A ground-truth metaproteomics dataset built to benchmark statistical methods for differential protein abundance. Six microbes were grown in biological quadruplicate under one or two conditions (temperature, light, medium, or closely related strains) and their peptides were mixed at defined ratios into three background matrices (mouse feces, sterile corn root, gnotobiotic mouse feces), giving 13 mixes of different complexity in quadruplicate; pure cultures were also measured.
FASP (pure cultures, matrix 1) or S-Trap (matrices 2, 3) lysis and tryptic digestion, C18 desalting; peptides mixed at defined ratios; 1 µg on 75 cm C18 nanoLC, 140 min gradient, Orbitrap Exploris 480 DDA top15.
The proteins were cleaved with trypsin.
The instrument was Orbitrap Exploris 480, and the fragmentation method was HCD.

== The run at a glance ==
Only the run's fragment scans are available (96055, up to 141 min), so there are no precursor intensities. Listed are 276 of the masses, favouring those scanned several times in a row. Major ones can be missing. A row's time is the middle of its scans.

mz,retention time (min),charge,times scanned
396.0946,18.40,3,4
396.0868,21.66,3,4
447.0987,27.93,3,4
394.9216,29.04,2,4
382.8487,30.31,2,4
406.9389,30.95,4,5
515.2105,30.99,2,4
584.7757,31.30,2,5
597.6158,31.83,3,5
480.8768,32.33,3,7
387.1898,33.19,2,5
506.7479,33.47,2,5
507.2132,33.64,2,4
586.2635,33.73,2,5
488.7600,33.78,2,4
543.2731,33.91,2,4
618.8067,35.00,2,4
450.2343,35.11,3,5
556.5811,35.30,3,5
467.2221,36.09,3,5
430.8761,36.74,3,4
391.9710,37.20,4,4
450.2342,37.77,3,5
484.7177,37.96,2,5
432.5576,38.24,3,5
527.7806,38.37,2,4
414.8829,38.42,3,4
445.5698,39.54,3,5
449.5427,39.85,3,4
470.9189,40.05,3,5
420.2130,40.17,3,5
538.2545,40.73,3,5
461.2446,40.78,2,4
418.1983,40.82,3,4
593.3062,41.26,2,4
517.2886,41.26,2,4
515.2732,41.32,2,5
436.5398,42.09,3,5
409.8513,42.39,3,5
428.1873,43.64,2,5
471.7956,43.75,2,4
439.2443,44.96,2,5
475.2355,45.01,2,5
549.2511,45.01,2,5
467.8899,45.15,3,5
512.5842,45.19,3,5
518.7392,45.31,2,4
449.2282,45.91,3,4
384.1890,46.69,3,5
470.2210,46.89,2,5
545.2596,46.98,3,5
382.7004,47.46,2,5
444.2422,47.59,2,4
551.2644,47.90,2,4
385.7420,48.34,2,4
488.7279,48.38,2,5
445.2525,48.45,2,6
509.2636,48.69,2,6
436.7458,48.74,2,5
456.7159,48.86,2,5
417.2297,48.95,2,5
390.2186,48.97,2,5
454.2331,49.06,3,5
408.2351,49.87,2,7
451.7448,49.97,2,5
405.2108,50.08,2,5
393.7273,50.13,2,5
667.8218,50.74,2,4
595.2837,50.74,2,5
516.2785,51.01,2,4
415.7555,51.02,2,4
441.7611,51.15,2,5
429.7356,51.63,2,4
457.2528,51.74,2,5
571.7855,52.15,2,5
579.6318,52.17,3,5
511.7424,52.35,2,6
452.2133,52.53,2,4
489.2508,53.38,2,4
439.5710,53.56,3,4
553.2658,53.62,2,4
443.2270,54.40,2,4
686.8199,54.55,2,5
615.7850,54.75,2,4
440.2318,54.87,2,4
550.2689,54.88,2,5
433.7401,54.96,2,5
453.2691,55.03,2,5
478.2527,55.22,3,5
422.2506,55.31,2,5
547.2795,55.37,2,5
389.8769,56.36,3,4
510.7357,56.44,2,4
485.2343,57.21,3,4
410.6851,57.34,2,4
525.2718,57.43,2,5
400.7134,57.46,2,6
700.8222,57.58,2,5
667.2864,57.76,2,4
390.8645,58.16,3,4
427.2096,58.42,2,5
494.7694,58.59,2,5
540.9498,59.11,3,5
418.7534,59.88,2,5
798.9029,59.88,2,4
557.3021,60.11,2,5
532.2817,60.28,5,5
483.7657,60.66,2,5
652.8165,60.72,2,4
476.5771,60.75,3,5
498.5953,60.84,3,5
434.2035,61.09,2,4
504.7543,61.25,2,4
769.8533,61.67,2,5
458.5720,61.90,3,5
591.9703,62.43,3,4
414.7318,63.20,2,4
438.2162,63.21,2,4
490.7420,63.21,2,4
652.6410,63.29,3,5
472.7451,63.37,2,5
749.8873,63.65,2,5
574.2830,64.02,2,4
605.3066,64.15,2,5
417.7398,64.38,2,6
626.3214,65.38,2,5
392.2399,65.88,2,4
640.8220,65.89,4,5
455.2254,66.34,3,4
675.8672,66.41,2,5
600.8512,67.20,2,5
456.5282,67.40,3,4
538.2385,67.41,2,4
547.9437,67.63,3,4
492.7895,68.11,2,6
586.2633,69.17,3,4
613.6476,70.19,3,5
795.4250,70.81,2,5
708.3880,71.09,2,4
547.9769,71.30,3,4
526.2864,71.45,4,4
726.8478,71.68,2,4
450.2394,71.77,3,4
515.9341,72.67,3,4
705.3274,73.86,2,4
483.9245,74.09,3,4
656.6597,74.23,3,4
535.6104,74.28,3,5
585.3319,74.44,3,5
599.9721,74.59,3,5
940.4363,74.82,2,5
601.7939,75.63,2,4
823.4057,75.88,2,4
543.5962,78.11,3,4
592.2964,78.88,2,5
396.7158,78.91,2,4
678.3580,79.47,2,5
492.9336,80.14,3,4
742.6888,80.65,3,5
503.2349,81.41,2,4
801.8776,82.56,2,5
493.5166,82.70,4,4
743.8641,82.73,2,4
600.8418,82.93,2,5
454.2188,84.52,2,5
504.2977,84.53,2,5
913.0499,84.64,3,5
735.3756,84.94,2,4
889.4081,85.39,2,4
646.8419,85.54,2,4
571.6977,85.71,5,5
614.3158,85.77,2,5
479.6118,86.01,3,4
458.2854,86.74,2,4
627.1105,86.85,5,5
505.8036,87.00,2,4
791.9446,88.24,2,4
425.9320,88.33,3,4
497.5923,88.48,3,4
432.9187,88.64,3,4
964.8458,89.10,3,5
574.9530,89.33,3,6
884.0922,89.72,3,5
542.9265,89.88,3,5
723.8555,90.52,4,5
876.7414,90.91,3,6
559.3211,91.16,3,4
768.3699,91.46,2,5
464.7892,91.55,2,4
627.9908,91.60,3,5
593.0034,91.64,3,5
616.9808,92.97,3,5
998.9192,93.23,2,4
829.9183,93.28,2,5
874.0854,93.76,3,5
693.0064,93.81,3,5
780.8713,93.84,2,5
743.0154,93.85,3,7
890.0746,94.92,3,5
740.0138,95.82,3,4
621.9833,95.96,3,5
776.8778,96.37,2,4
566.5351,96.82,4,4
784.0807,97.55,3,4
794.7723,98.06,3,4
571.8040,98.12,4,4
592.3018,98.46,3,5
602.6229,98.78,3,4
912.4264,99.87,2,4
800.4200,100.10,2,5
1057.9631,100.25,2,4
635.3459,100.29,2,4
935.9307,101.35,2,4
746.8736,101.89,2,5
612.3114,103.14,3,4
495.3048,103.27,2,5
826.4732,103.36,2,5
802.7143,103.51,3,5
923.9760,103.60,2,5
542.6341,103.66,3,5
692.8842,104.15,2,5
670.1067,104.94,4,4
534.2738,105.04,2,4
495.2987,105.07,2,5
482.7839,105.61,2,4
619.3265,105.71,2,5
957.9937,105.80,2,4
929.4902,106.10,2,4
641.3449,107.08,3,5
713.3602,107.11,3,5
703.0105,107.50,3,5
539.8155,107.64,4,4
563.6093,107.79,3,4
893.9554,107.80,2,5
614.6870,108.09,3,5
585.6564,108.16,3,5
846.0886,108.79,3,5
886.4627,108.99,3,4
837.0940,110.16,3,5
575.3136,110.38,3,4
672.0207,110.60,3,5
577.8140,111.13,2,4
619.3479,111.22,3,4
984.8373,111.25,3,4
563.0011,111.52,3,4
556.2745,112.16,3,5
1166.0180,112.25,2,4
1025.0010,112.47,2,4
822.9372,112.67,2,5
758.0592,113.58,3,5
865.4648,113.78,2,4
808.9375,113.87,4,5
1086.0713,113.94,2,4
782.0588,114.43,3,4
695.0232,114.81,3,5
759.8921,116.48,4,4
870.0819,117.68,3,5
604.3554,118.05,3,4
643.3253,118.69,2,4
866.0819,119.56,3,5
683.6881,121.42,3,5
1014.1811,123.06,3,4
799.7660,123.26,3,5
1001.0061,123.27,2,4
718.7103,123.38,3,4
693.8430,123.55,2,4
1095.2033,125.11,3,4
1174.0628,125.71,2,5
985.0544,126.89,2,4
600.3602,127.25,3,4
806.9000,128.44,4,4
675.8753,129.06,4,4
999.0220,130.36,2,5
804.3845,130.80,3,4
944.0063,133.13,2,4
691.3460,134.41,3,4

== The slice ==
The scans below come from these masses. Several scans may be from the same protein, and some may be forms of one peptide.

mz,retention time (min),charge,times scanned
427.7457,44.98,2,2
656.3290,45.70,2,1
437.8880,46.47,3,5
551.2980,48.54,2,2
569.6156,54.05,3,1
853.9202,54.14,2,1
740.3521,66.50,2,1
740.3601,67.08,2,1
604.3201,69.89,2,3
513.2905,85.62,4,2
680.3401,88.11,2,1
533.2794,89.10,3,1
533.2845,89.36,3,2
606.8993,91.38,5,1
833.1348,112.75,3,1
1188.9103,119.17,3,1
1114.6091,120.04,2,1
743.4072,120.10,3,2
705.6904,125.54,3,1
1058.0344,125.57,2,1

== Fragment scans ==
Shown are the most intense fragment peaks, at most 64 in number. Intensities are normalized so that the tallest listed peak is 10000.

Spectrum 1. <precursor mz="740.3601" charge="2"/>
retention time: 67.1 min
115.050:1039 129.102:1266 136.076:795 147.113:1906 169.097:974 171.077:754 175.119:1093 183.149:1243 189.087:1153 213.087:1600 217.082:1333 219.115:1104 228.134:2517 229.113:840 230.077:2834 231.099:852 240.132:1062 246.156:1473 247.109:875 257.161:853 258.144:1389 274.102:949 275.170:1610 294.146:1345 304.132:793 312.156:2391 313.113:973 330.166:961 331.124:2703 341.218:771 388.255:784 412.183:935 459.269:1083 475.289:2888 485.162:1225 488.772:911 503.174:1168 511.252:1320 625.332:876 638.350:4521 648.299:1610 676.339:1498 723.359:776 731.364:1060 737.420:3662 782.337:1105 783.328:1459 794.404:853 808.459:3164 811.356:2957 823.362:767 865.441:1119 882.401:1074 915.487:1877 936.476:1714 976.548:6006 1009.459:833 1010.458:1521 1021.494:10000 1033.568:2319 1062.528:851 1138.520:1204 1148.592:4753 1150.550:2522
Top candidate: ETVEPIYTADDAR [90%]
Fragment matches:
immonium Y 136.076
y1 175.119
b2-H2O 213.087
b2 231.099
y2 246.156
b3-H2O 312.156
b3 330.166
y9++ 511.252
y6 648.299
y7 811.356
y9 1021.494
y10 1150.550

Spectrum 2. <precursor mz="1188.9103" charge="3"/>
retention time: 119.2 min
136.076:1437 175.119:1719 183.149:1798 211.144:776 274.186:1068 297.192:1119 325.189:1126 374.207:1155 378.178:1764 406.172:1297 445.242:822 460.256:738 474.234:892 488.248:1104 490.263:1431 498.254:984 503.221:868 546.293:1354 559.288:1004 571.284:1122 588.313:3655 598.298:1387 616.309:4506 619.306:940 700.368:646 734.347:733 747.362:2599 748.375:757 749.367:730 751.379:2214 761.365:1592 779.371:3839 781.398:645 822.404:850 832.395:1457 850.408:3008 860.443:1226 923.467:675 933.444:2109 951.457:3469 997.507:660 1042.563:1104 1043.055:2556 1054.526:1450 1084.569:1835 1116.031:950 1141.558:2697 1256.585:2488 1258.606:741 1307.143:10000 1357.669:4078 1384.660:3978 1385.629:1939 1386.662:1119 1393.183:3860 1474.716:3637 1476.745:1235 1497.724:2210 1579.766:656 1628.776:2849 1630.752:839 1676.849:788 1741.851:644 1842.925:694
Top candidate: AGYGGPIYATPATIDLC(cam)TIMLQDSGHIQESEVR with an M+1 precursor [99%]
Fragment matches:
immonium Y 136.076
y1 175.119
internal-PI-CO 183.149
internal-PI 211.144
y2 274.186
internal-GGPI 325.189
internal-PIY 374.207
a5 378.178
b5 406.172
internal-PIYA 445.242
y4 490.263
internal-PATID 498.254
b6 503.221
internal-PIYAT 546.293
y10++ 571.284
a7 588.313
b7-H2O 598.298
b7 616.309
y5 619.306
y6 747.362
y13++ 749.367
a8 751.379
b8-H2O 761.365
b8 779.371
b9-H2O 832.395
b9 850.408
y7 860.443
a10 923.467
b10-H2O 933.444
b10 951.457
y8 997.507
y9 1054.526
y19++ 1116.031
y10 1141.558
y11 1256.585
y22++ 1258.606
y23++ 1307.143
y24++ 1357.669
y12 1384.660
y25++ 1393.183
y26++ 1474.716
y13 1497.724
y28++ 1579.766
y14 1628.776
y15 1741.851
y16 1842.925

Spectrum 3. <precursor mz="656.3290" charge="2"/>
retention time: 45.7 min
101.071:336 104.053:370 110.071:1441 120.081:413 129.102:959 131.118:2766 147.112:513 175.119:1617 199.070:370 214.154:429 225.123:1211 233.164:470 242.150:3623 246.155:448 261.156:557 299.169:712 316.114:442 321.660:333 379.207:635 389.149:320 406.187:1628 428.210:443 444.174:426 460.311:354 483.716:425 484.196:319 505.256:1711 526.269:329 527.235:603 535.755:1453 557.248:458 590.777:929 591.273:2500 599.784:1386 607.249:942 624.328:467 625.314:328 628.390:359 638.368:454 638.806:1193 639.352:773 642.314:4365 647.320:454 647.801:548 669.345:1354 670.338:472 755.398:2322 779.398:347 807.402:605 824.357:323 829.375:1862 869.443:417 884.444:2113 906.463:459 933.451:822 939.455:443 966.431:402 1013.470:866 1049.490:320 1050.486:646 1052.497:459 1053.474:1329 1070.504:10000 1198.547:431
Top candidate: IQGEEIHVC(cam)AR [99%]
Fragment matches:
immonium Q 101.071
immonium H 110.071
y1 175.119
a2 214.154
b2-NH3 225.123
b2 242.150
y2 246.155
b3 299.169
internal-GEE 316.114
y5++ 321.660
y3 406.187
b4 428.210
internal-QGEE 444.174
y4 505.256
y9-NH3++ 527.235
y9++ 535.755
b5 557.248
y10-H2O++ 590.777
y10-NH3++ 591.273
y10++ 599.784
y5 642.314
precursor-H2O++ 647.320
precursor-NH3++ 647.801
b6 670.338
y6 755.398
a7 779.398
b7 807.402
y7 884.444
b8 906.463
y8 1013.470
y9-H2O 1052.497
y9-NH3 1053.474
y9 1070.504
y10 1198.547

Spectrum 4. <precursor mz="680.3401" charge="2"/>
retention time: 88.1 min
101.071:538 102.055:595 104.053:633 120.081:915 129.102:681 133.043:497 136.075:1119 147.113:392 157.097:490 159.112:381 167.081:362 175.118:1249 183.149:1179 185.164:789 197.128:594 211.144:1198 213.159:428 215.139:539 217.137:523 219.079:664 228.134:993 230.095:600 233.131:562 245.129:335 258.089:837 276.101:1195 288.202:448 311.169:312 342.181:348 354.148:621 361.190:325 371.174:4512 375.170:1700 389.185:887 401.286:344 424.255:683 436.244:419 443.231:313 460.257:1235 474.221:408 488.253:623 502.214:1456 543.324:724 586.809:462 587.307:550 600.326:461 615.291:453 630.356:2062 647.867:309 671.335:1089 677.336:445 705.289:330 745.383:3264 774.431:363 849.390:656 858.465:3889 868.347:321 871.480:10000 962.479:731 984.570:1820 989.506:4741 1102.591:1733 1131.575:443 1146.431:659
Top candidate: C(cam)PIMIDSPLASR [99%]
Fragment matches:
immonium M 104.053
a1 133.043
y1 175.118
internal-PI-CO 183.149
internal-PI 211.144
internal-IM-CO 217.137
a2 230.095
internal-IM 245.129
b2 258.089
internal-PIM 342.181
b3 371.174
a4 474.221
b4 502.214
y5 543.324
a5 587.307
y11++ 600.326
b5 615.291
y6 630.356
precursor-H2O++ 671.335
y7 745.383
y8 858.465
y9 989.506
y10 1102.591
Apparently also in the isolation window: VGAM(ox)LPC(cam)NVILR, charge 2, m/z 679.87; its peaks: b2 157.097, b3 228.134, y2 288.202, b4 375.170, y3 401.286, b5 488.253, y6 774.431, y7 871.480, y8 984.570

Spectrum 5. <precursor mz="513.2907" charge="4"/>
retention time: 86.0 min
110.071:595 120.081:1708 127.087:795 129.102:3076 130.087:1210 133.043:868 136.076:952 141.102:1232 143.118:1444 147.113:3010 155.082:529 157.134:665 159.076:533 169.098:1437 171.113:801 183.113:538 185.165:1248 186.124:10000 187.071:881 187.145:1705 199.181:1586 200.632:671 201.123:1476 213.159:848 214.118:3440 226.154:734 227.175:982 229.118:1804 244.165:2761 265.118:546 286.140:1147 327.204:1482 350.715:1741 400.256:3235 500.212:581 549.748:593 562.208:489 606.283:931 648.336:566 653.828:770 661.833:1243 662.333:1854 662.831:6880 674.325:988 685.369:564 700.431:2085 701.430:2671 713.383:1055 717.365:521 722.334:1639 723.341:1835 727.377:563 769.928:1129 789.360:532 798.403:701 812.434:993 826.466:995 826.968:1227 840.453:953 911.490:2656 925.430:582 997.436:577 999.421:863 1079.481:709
Top candidate: IDAVLLTHAHIDHSGLLPK [90%]
Fragment matches:
immonium H 110.071
y1-H2O 129.102
y1-NH3 130.087
y1 147.113
a2 201.123
y2-H2O 226.154
b2 229.118
y2 244.165
y13++ 713.383
y14++ 769.928
y15++ 826.466
y15++ isotope 826.968

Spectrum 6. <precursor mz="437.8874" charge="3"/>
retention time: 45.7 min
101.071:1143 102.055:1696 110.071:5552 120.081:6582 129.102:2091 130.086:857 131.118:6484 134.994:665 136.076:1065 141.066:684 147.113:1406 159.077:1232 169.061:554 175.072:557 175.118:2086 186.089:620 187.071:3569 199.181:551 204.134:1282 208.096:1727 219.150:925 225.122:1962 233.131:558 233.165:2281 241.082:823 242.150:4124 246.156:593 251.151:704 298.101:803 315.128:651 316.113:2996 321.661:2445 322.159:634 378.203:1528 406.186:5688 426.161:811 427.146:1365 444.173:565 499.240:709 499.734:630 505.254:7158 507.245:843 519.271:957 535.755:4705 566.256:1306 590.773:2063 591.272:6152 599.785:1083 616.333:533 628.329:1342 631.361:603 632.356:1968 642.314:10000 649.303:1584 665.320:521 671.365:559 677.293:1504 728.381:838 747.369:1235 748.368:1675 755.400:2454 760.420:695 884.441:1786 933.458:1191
Same neutral mass as scan 3, in a different charge state and at about the same time. Recurring here: that scan's y3, y4, y5, y5++, y6, y7, y9++ and y10++.
Top candidate: IQGEEIHVC(cam)AR [99%]
Fragment matches:
immonium Q 101.071
immonium E 102.055
immonium H 110.071
internal-GE-CO 159.077
internal-GE-H2O 169.061
y1 175.118
internal-GE 187.071
b2-NH3 225.122
b2 242.150
y2 246.156
internal-IH 251.151
internal-GEE-H2O 298.101
internal-QGE 315.128
internal-GEE 316.113
y5++ 321.661
y6++ 378.203
y3 406.186
internal-QGEE 444.173
y4 505.254
y8++ 507.245
y9++ 535.755
y10-NH3++ 591.272
y10++ 599.785
y5 642.314
y6 755.400
y7 884.441

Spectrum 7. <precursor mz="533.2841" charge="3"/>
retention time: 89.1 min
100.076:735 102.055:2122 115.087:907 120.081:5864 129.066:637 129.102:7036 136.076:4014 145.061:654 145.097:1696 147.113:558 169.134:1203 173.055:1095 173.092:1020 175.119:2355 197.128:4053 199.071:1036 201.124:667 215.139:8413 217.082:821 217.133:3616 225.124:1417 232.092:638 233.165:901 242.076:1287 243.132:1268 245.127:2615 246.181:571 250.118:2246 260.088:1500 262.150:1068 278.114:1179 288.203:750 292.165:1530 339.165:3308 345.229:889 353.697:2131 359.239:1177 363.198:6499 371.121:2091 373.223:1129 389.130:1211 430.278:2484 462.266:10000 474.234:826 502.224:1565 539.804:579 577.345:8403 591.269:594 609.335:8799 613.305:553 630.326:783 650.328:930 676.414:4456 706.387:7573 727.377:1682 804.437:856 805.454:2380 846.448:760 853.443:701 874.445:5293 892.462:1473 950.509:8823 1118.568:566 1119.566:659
Top candidate: ELNYKPFPFVTSR [99%]
Fragment matches:
a1 102.055
immonium F 120.081
immonium Y 136.076
y1 175.119
internal-VT 201.124
a2 215.139
b2-H2O 225.124
b2 243.132
y2-NH3 245.127
internal-NY-CO 250.118
y2 262.150
internal-NY 278.114
internal-YK 292.165
b3-H2O 339.165
y6++ 353.697
y3 363.198
internal-KPF 373.223
y4 462.266
b4-H2O 502.224
y9++ 539.804
y5 609.335
b5-H2O 630.326
y6 706.387
b6-H2O 727.377
b7-H2O 874.445
b7 892.462
y8 950.509
b9-H2O 1118.568
b9-H2O isotope 1119.566
Apparently also in the isolation window: DGSEVFAALR, charge 2, m/z 532.77; its peaks: b2 173.055, b3 260.088, y2 288.203, y3 359.239, b4 389.130, y4 430.278, y5 577.345, y6 676.414, y7 805.454

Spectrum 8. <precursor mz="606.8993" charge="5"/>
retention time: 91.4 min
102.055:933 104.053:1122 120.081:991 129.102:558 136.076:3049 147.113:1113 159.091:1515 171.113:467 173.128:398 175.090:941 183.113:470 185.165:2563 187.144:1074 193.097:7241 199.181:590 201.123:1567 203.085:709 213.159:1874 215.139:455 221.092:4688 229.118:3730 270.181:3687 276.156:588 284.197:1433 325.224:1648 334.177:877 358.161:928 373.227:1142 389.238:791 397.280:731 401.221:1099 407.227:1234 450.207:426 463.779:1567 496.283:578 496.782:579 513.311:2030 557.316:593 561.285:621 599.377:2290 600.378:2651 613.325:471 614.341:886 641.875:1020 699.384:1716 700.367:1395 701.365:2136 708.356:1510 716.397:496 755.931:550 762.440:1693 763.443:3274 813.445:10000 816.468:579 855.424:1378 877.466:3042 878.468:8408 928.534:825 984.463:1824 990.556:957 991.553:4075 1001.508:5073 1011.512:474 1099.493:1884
Top candidate: MATLDAYSGHADASELDAWVAGREPIRK [90%]
Fragment matches:
immonium E 102.055
immonium M 104.053
y1-H2O 129.102
immonium Y 136.076
y1 147.113
immonium W 159.091
a2 175.090
b2 203.085
y8++ 463.779
y9++ 513.311
y11++ 641.875
y12++ 699.384
y13++ 755.931
Apparently also in the isolation window: GYIDYPILEK, charge 2, m/z 605.82; its peaks: b2 221.092, y2 276.156, b3 334.177, y3 389.238, y5 599.377, y6 762.440, y7 877.466, y8 990.556

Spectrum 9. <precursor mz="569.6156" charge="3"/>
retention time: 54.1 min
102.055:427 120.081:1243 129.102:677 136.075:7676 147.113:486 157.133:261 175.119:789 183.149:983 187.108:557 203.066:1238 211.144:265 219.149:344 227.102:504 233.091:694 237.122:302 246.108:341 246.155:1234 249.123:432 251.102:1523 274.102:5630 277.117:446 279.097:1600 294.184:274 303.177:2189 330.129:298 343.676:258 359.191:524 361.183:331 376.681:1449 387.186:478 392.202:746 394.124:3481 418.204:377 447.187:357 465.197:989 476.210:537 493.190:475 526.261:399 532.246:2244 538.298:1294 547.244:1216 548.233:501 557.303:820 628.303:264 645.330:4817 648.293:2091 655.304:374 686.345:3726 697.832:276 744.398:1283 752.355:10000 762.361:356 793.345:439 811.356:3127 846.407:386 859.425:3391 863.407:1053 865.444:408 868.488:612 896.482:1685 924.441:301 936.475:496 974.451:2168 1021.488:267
Against scan 1, the neutral mass is about 227.12 Da heavier. The peaks in common include scan 1's y1, y2, y6, y7 and y9.
Top candidate: ARETVEPIYTADDAR [99%]
Fragment matches:
immonium E 102.055
immonium Y 136.075
y1 175.119
y2 246.155
b6++ 343.676
y3 361.183
b7++ 392.202
y4 476.210
y5 547.244
b5 557.303
y6 648.293
b6 686.345
y7-H2O 793.345
y7 811.356
a8 868.488
b8 896.482
y8 924.441
y9 1021.488
Apparently also in the isolation window: YDDVLNDQR, charge 2, m/z 569.26; its peaks: b2 279.097, y2 303.177, b3 394.124, y3 418.204, b4 493.190, y4 532.246, y5 645.330, y6 744.398, y7 859.425, y8 974.451

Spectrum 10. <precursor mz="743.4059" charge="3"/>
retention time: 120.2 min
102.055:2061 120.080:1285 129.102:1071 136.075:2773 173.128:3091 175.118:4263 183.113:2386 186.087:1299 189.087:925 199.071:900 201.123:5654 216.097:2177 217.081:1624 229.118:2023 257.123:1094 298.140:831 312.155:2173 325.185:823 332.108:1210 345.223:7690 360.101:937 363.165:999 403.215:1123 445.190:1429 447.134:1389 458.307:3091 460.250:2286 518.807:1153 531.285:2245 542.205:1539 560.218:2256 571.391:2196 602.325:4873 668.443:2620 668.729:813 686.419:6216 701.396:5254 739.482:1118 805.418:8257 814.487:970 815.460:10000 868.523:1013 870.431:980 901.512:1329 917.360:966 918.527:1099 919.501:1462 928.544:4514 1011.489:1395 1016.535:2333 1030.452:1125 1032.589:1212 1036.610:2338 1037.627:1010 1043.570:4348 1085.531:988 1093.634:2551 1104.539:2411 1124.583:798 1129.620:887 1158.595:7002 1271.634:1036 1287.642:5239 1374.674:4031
Top candidate: EVVASSNSPGGVLLIPSFAVER [60%] or other [40%]
Fragment matches:
a1 102.055
immonium F 120.080
y1 175.118
a2 201.123
b2 229.118
y7++ 403.215
y7 805.418

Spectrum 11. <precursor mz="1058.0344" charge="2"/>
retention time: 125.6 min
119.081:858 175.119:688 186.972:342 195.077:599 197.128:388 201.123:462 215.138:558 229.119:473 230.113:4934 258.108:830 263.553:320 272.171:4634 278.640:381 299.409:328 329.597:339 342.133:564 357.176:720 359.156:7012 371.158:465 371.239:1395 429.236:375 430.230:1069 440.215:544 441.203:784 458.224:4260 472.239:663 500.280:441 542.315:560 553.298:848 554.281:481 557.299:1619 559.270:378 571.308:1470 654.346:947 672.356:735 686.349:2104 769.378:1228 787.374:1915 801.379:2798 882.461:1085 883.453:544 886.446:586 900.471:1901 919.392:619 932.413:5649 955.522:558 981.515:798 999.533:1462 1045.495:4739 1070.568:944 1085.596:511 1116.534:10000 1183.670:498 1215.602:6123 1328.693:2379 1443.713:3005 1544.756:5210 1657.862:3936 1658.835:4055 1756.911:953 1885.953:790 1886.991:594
Top candidate: TQEVLTDLVALMDEGEVPR [99%]
Fragment matches:
y1 175.119
internal-VP 197.128
internal-EV-CO 201.123
internal-LT 215.138
internal-EV 229.119
b2 230.113
internal-QE 258.108
y2 272.171
b3-NH3 342.133
internal-QEV 357.176
b3 359.156
y3 371.239
internal-VLTD 429.236
a4 430.230
b4-H2O 440.215
b4 458.224
y4 500.280
b5-H2O 553.298
b5-NH3 554.281
y5 557.299
b5 571.308
b6-H2O 654.346
b6 672.356
y6 686.349
b7-H2O 769.378
y7 801.379
b8-H2O 882.461
b8 900.471
y8 932.413
b9-H2O 981.515
b9 999.533
y9 1045.495
b10 1070.568
y10 1116.534
y11 1215.602
y12 1328.693
y13 1443.713
y14 1544.756
y16 1756.911
y17 1885.953

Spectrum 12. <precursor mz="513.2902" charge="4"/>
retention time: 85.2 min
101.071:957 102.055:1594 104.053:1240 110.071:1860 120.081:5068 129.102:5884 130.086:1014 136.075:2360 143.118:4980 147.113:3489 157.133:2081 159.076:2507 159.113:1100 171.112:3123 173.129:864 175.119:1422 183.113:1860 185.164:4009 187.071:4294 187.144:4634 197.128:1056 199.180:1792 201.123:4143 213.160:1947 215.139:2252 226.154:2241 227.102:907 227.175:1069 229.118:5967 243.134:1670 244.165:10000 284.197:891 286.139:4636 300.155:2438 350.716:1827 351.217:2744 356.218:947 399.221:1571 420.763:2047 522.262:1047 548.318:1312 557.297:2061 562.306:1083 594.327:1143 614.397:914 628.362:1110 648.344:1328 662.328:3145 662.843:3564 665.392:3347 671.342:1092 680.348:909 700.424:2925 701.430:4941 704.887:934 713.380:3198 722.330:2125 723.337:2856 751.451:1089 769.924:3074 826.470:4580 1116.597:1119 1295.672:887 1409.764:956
The same precursor as scan 5. Shared peaks include scan 5's b2, y1, y2, y13++, y14++ and y15++.
Top candidate: IDAVLLTHAHIDHSGLLPK [99%]
Fragment matches:
immonium H 110.071
y1-H2O 129.102
y1-NH3 130.086
y1 147.113
a2 201.123
y2-H2O 226.154
b2 229.118
y2 244.165
internal-AVL 284.197
internal-DAV 286.139
b3 300.155
b4 399.221
y11++ 594.327
y13++ 713.380
y7 751.451
y14++ 769.924
y15++ 826.470

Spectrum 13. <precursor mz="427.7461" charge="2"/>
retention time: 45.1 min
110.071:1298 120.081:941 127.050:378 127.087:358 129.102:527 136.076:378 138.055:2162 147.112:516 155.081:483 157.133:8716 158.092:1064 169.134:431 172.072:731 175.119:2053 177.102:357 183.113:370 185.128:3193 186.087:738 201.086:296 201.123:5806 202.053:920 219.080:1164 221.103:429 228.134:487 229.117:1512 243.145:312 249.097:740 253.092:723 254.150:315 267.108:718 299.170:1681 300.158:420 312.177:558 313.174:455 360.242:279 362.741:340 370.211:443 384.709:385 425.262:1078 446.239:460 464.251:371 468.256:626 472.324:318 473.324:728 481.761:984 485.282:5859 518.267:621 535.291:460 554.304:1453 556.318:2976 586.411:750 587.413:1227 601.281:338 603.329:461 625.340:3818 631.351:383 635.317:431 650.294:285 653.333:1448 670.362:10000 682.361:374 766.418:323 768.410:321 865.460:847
Top candidate: ALNAPNVR [90%]
Fragment matches:
a2 157.133
y1-NH3 158.092
y1 175.119
b2 185.128
internal-NA 186.087
internal-LN 228.134
y4++ 243.145
b3 299.170
b4 370.211
y4-NH3 468.256
y4 485.282
y5 556.318
y6-NH3 653.333
y6 670.362
y7-NH3 766.418

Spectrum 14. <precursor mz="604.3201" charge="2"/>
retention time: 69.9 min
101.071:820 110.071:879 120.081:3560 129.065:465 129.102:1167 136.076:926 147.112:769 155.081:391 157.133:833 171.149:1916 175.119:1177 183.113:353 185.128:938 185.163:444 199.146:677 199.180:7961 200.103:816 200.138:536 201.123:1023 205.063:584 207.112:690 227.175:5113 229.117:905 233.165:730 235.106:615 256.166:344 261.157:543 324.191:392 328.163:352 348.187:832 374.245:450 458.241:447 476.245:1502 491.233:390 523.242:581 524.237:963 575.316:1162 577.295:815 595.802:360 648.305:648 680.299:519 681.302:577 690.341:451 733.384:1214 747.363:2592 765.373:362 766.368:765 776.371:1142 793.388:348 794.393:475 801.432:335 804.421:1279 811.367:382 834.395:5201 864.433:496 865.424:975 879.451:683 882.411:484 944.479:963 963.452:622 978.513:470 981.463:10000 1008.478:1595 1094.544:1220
Top candidate: ILFSGDVGASNK [99%]
Fragment matches:
internal-GA-CO 101.071
immonium F 120.081
internal-GA 129.065
y1-H2O 129.102
y1 147.112
a2 199.180
internal-FS-CO 207.112
b2 227.175
internal-FS 235.106
y2 261.157
y3 348.187
b3 374.245
y5 476.245
y10++ 491.233
y6 575.316
precursor-NH3++ 595.802
y7 690.341
y8 747.363
y9 834.395
y10-H2O 963.452
y10 981.463
y11 1094.544

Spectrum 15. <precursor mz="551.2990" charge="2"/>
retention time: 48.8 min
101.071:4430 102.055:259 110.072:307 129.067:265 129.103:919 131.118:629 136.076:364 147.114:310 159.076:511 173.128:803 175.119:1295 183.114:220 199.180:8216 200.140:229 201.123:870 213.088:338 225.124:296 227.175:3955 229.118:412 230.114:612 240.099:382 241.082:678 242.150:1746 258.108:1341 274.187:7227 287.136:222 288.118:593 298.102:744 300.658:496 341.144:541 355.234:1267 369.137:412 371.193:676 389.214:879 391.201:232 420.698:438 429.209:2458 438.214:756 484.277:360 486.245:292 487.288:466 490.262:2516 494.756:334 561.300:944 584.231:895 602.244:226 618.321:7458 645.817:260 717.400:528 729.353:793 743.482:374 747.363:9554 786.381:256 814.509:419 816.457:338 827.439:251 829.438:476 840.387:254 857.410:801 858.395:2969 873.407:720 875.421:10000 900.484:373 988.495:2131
Top candidate: ILQEGATDVR [99%]
Fragment matches:
immonium Q 101.071
immonium E 102.055
internal-GA 129.067
y1 175.119
a2 199.180
b2 227.175
internal-GAT 230.114
internal-QE-H2O 240.099
internal-LQ 242.150
internal-QE 258.108
y2 274.187
internal-ATD 288.118
y6-H2O++ 300.658
b3 355.234
internal-LQE 371.193
y3 389.214
y8-H2O++ 429.209
y8++ 438.214
b4 484.277
y9-NH3++ 486.245
y4 490.262
y9++ 494.756
y5 561.300
y6 618.321
y7-H2O 729.353
y7 747.363
y8-H2O 857.410
y8-NH3 858.395
y8 875.421

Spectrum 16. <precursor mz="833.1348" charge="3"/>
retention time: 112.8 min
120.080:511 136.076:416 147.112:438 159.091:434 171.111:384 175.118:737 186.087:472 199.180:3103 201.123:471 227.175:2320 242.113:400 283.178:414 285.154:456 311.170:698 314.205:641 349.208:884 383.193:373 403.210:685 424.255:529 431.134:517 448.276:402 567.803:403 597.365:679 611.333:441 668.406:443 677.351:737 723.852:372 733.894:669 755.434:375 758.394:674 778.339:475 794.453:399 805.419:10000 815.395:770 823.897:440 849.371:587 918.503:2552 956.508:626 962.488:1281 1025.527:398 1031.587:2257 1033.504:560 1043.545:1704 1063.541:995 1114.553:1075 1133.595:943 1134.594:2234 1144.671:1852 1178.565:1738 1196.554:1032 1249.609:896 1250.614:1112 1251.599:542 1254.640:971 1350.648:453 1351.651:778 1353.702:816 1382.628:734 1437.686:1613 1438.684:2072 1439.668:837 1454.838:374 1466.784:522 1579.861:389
Top candidate: LREVVASSNSPGGVLLIPSFAVER [99%]
Fragment matches:
immonium F 120.080
internal-VA 171.111
y1 175.118
internal-SPG 242.113
y5++ 311.170
y7++ 403.210
internal-PGGVL 424.255
b5 597.365
b6 668.406
b14++ 677.351
b15++ 733.894
b7 755.434
y7 805.419
y8 918.503
b9 956.508
b10-H2O 1025.527
y9 1031.587
b10 1043.545
y10 1144.671
b13 1254.640
b14 1353.702
y14 1454.838
b15 1466.784
b16 1579.861
Apparently also in the isolation window: LLSTADTGFFYVTTK, charge 2, m/z 832.44; its peaks: y1 147.112, b2 227.175, b3 314.205, y3 349.208, y4 448.276, y5 611.333, y8 962.488, y9 1063.541, y10 1178.565, y11 1249.609, y12 1350.648, y13 1437.686

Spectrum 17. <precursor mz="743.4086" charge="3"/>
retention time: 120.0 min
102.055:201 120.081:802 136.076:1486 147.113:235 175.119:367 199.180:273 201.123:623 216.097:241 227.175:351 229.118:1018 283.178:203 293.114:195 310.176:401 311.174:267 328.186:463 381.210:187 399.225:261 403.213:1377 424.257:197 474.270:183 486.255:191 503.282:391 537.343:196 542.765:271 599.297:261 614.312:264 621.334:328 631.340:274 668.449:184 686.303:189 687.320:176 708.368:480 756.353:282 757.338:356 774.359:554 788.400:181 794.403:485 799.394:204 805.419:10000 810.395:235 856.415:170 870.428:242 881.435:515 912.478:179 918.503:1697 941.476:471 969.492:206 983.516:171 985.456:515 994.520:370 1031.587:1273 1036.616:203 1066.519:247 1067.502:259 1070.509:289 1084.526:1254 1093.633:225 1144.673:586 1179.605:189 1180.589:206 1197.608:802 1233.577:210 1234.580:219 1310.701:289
Relative to scan 16, this peptide measures about 269.18 Da lighter. Recurring here: that scan's y1, y5++, y7, y7++, y8, y9 and y10. Moved by the same mass: scan 16's b5 to 328.186 (b3 here), b6 to 399.225 (b4 here), b7 to 486.255 (b5 here), b10 to 774.359 (b8 here), b13 to 985.456 (b11 here).
Top candidate: EVVASSNSPGGVLLIPSFAVER [90%]
Fragment matches:
a1 102.055
immonium F 120.081
y1 175.119
internal-LL-CO 199.180
a2 201.123
internal-LL 227.175
b2 229.118
b3-H2O 310.176
y5++ 311.174
b3 328.186
b4-H2O 381.210
b4 399.225
y7++ 403.213
internal-PGGVL 424.257
y4 474.270
b5 486.255
y5 621.334
y6 708.368
b8-H2O 756.353
b8-NH3 757.338
b8 774.359
y7-NH3 788.400
y7 805.419
y8 918.503
b11 985.456
y9 1031.587
b12-H2O 1066.519
b12-NH3 1067.502
b12 1084.526
y10 1144.673
b13-H2O 1179.605
b13-NH3 1180.589
b13 1197.608
b14 1310.701

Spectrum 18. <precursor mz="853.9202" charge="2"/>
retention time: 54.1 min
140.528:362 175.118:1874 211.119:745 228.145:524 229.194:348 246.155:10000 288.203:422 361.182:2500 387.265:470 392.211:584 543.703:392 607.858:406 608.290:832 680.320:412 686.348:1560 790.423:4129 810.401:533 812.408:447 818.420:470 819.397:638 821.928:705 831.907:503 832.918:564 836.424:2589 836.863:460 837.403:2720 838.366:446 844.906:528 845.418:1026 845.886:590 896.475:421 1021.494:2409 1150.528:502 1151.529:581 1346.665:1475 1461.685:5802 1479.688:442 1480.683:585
Same neutral mass as scan 9, in a different charge state and at about the same time. The peaks in common include scan 9's b6, b8, y1, y2, y3 and y9.
Top candidate: ARETVEPIYTADDAR [99%]
Fragment matches:
y1 175.118
b2-NH3 211.119
b2 228.145
y2 246.155
y3 361.182
b6 686.348
precursor-H2O++ 844.906
b8 896.475
y9 1021.494
y10 1150.528
y10 isotope 1151.529
b12 1346.665
b13 1461.685
y13 1479.688
y13 isotope 1480.683

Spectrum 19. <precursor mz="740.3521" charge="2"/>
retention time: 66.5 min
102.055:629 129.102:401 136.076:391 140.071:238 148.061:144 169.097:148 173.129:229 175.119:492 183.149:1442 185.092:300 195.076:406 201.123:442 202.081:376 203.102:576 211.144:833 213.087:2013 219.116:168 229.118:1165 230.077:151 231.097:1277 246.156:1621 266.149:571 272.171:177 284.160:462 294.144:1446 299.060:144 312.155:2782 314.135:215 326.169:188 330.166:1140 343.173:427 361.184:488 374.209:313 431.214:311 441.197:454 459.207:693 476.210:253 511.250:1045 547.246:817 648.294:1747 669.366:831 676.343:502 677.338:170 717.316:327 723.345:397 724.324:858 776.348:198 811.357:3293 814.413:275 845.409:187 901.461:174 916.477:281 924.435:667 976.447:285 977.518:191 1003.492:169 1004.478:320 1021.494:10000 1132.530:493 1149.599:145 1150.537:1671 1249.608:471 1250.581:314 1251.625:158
Same precursor as scan 1. Shared peaks include scan 1's b3, y1, y2, y6, y7, y9, y9++ and y10.
Top candidate: ETVEPIYTADDAR [99%]
Fragment matches:
a1 102.055
immonium Y 136.076
internal-TV-CO 173.129
y1 175.119
internal-PI-CO 183.149
internal-TV 201.123
a2 203.102
internal-PI 211.144
b2-H2O 213.087
internal-VE 229.118
b2 231.097
y2 246.156
b3-H2O 312.155
internal-VEP 326.169
b3 330.166
y3-H2O 343.173
y3 361.184
internal-PIY 374.209
a4 431.214
b4-H2O 441.197
b4 459.207
y4 476.210
y9++ 511.250
y5 547.246
y6 648.294
y7 811.357
y8 924.435
y9-H2O 1003.492
y9 1021.494
y10-H2O 1132.530
y10 1150.537
y11 1249.608

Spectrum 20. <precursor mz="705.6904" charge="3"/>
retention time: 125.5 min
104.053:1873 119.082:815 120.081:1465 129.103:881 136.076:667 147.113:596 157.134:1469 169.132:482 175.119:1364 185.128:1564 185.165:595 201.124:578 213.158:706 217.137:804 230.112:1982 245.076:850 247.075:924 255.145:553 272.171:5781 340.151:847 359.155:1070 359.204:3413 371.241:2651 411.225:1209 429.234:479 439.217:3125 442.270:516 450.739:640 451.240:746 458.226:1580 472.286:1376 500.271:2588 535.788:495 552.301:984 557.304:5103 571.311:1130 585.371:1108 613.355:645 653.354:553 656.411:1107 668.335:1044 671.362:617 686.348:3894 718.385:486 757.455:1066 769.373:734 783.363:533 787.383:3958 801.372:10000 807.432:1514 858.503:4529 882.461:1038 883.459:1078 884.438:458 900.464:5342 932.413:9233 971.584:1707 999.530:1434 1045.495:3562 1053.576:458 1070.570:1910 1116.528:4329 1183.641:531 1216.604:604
Same neutral mass as scan 11, at another charge and at about the same time. The peaks in common include scan 11's y2, y3, y5, y6, y7, y8, y9 and y10.
Top candidate: TQEVLTDLVALMDEGEVPR [99%]
Fragment matches:
immonium M 104.053
internal-AL-CO 157.134
y1 175.119
internal-AL 185.128
internal-VL-CO 185.165
internal-VL 213.158
b2 230.112
internal-DE 245.076
internal-MD 247.075
y2-NH3 255.145
y2 272.171
b3 359.155
y3 371.241
internal-VLTD 429.234
b4 458.226
y5 557.304
b5 571.311
y6-H2O 668.335
y6 686.348
b7-H2O 769.373
y7-H2O 783.363
b7 787.383
y7 801.372
b8-H2O 882.461
b8-H2O isotope 883.459
b8 900.464
y8 932.413
b9 999.530
y9 1045.495
b10 1070.570
y10 1116.528
b11 1183.641

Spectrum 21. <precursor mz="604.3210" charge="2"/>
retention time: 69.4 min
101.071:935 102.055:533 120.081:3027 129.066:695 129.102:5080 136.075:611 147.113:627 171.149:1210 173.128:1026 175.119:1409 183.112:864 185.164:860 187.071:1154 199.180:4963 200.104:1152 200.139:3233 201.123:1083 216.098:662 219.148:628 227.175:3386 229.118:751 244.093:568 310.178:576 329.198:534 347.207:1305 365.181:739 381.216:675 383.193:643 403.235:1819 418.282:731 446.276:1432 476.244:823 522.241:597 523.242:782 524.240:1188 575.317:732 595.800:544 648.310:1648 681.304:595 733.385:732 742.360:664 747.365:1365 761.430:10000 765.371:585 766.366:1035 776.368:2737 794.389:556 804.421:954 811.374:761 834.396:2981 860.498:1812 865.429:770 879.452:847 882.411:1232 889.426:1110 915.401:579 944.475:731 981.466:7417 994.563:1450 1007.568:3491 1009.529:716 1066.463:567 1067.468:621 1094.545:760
The same precursor as scan 14 and at about the same time. Shared peaks include scan 14's b2, y1, y5, y6, y8, y9, y10 and y11.
Top candidate: ILFSGDVGASNK [99%]
Fragment matches:
immonium F 120.081
y1-H2O 129.102
y1 147.113
a2 199.180
internal-GAS 216.098
b2 227.175
y8-H2O++ 365.181
y5 476.244
y6 575.317
precursor-NH3++ 595.800
y8 747.365
y9 834.396
y10 981.466
y11 1094.545
Apparently also in the isolation window: AKFVPTVFAAR, charge 2, m/z 603.86; its peaks: y1 175.119, b2 200.139, b3 347.207, b4 446.276, y7 761.430, y8 860.498, y9 1007.568

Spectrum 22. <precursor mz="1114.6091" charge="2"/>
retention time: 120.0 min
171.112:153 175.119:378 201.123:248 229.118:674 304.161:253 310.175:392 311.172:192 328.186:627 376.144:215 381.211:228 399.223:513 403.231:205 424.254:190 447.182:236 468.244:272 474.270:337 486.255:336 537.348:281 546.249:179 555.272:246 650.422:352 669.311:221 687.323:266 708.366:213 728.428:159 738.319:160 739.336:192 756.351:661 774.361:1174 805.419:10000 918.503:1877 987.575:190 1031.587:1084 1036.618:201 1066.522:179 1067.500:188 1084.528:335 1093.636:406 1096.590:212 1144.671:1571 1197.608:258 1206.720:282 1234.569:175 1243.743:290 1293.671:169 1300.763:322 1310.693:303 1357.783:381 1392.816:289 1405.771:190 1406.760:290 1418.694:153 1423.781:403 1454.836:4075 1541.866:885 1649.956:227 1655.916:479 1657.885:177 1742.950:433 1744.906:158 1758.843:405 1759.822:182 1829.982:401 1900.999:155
The same neutral mass as scan 17, in a different charge state and at about the same time. Shared peaks include scan 17's b14, y1, y4, y6, y7, y8, y9 and y10.
Top candidate: EVVASSNSPGGVLLIPSFAVER [90%]
Fragment matches:
internal-VA 171.112
y1 175.119
a2 201.123
b2 229.118
y2 304.161
b3-H2O 310.175
internal-PGGV 311.172
b3 328.186
internal-SSNS 376.144
b4-H2O 381.211
b4 399.223
y3 403.231
internal-PGGVL 424.254
b5-H2O 468.244
y4 474.270
b5 486.255
b6-H2O 555.272
b7 687.323
y6 708.366
b8-H2O 756.351
b8 774.361
y7 805.419
y8 918.503
y9 1031.587
b12-H2O 1066.522
b12-NH3 1067.500
b12 1084.528
y10 1144.671
b13 1197.608
y11 1243.743
b14-NH3 1293.671
y12 1300.763
b14 1310.693
y13 1357.783
b15-H2O 1405.771
b15-NH3 1406.760
b15 1423.781
y14 1454.836
y15 1541.866
y16 1655.916
y17 1742.950
y18 1829.982
y19 1900.999

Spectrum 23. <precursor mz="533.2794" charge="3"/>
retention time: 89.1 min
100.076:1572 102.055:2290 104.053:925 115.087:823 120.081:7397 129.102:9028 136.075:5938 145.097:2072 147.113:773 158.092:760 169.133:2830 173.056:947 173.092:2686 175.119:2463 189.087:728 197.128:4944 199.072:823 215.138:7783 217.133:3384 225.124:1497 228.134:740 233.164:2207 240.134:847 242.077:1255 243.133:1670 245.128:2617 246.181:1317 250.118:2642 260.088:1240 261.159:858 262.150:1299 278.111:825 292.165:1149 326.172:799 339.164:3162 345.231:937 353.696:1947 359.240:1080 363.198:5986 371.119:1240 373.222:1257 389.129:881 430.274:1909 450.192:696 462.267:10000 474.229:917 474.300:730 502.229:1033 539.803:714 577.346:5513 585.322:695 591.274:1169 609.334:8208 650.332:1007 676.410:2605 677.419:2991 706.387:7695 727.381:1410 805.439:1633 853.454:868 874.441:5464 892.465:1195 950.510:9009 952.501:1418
Same precursor as scan 7 and at about the same time. The peaks in common include that scan's y2, y3, y4, y5, y6, y6++, y8 and y9++.
Top candidate: ELNYKPFPFVTSR [90%]
Fragment matches:
a1 102.055
immonium F 120.081
immonium Y 136.075
y1-NH3 158.092
y1 175.119
internal-TS 189.087
a2 215.138
b2-H2O 225.124
internal-LN 228.134
b2 243.133
y2-NH3 245.128
internal-NY-CO 250.118
y2 262.150
internal-NY 278.111
internal-YK 292.165
b3-H2O 339.164
y6++ 353.696
y3 363.198
internal-KPF 373.222
y4 462.267
b4-H2O 502.229
y9++ 539.803
y5 609.334
y6 706.387
b6-H2O 727.381
y7 853.454
b7-H2O 874.441
b7 892.465
y8 950.510
Apparently also in the isolation window: DGSEVFAALR, charge 2, m/z 532.77; its peaks: b2 173.056, b3 260.088, y3 359.240, b4 389.129, y4 430.274, y5 577.346, y6 676.410

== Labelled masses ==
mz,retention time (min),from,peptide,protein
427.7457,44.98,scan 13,ALNAPNVR,Beta-lactamase family protein (Q1MI31)
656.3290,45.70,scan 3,IQGEEIHVC(cam)AR,Beta-lactamase family protein (Q1MI31)
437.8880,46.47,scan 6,IQGEEIHVC(cam)AR,Beta-lactamase family protein (Q1MI31)
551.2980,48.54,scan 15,ILQEGATDVR,Beta-lactamase family protein (Q1MI31)
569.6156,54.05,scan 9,ARETVEPIYTADDAR,Beta-lactamase family protein (Q1MI31)
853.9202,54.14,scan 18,ARETVEPIYTADDAR,Beta-lactamase family protein (Q1MI31)
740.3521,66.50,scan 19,ETVEPIYTADDAR,Beta-lactamase family protein (Q1MI31)
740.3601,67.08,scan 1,ETVEPIYTADDAR,Beta-lactamase family protein (Q1MI31)
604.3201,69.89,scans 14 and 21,ILFSGDVGASNK,Beta-lactamase family protein (Q1MI31)
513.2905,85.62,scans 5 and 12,IDAVLLTHAHIDHSGLLPK,Beta-lactamase family protein (Q1MI31)
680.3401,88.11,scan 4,C(cam)PIMIDSPLASR,Beta-lactamase family protein (Q1MI31)
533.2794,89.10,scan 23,ELNYKPFPFVTSR,Beta-lactamase family protein (Q1MI31)
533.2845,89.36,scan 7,ELNYKPFPFVTSR,Beta-lactamase family protein (Q1MI31)
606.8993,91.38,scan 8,MATLDAYSGHADASELDAWVAGREPIRK,Beta-lactamase family protein (Q1MI31)
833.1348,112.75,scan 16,LREVVASSNSPGGVLLIPSFAVER,Beta-lactamase family protein (Q1MI31)
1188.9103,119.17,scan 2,AGYGGPIYATPATIDLC(cam)TIMLQDSGHIQESEVR with an M+1 precursor,Beta-lactamase family protein (Q1MI31)
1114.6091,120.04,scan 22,EVVASSNSPGGVLLIPSFAVER,Beta-lactamase family protein (Q1MI31)
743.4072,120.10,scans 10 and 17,EVVASSNSPGGVLLIPSFAVER,Beta-lactamase family protein (Q1MI31)
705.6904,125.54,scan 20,TQEVLTDLVALMDEGEVPR,Beta-lactamase family protein (Q1MI31)
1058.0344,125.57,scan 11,TQEVLTDLVALMDEGEVPR,Beta-lactamase family protein (Q1MI31)

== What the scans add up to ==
- Scans 1, 2, 3, 4, 5, 6, 7, 8, 9, 11, 12, 13, 14, 15, 16, 17, 18, 19, 20, 21, 22 and 23: 14 peptides of Beta-lactamase family protein (RL1885, Q1MI31, Rhizobium johnstonii). These scans cover residues 44-75, 79-111, 121-135, 185-196, 234-288, 309-316 and 377-425 of its 544 residues. Scan 10 may belong here too.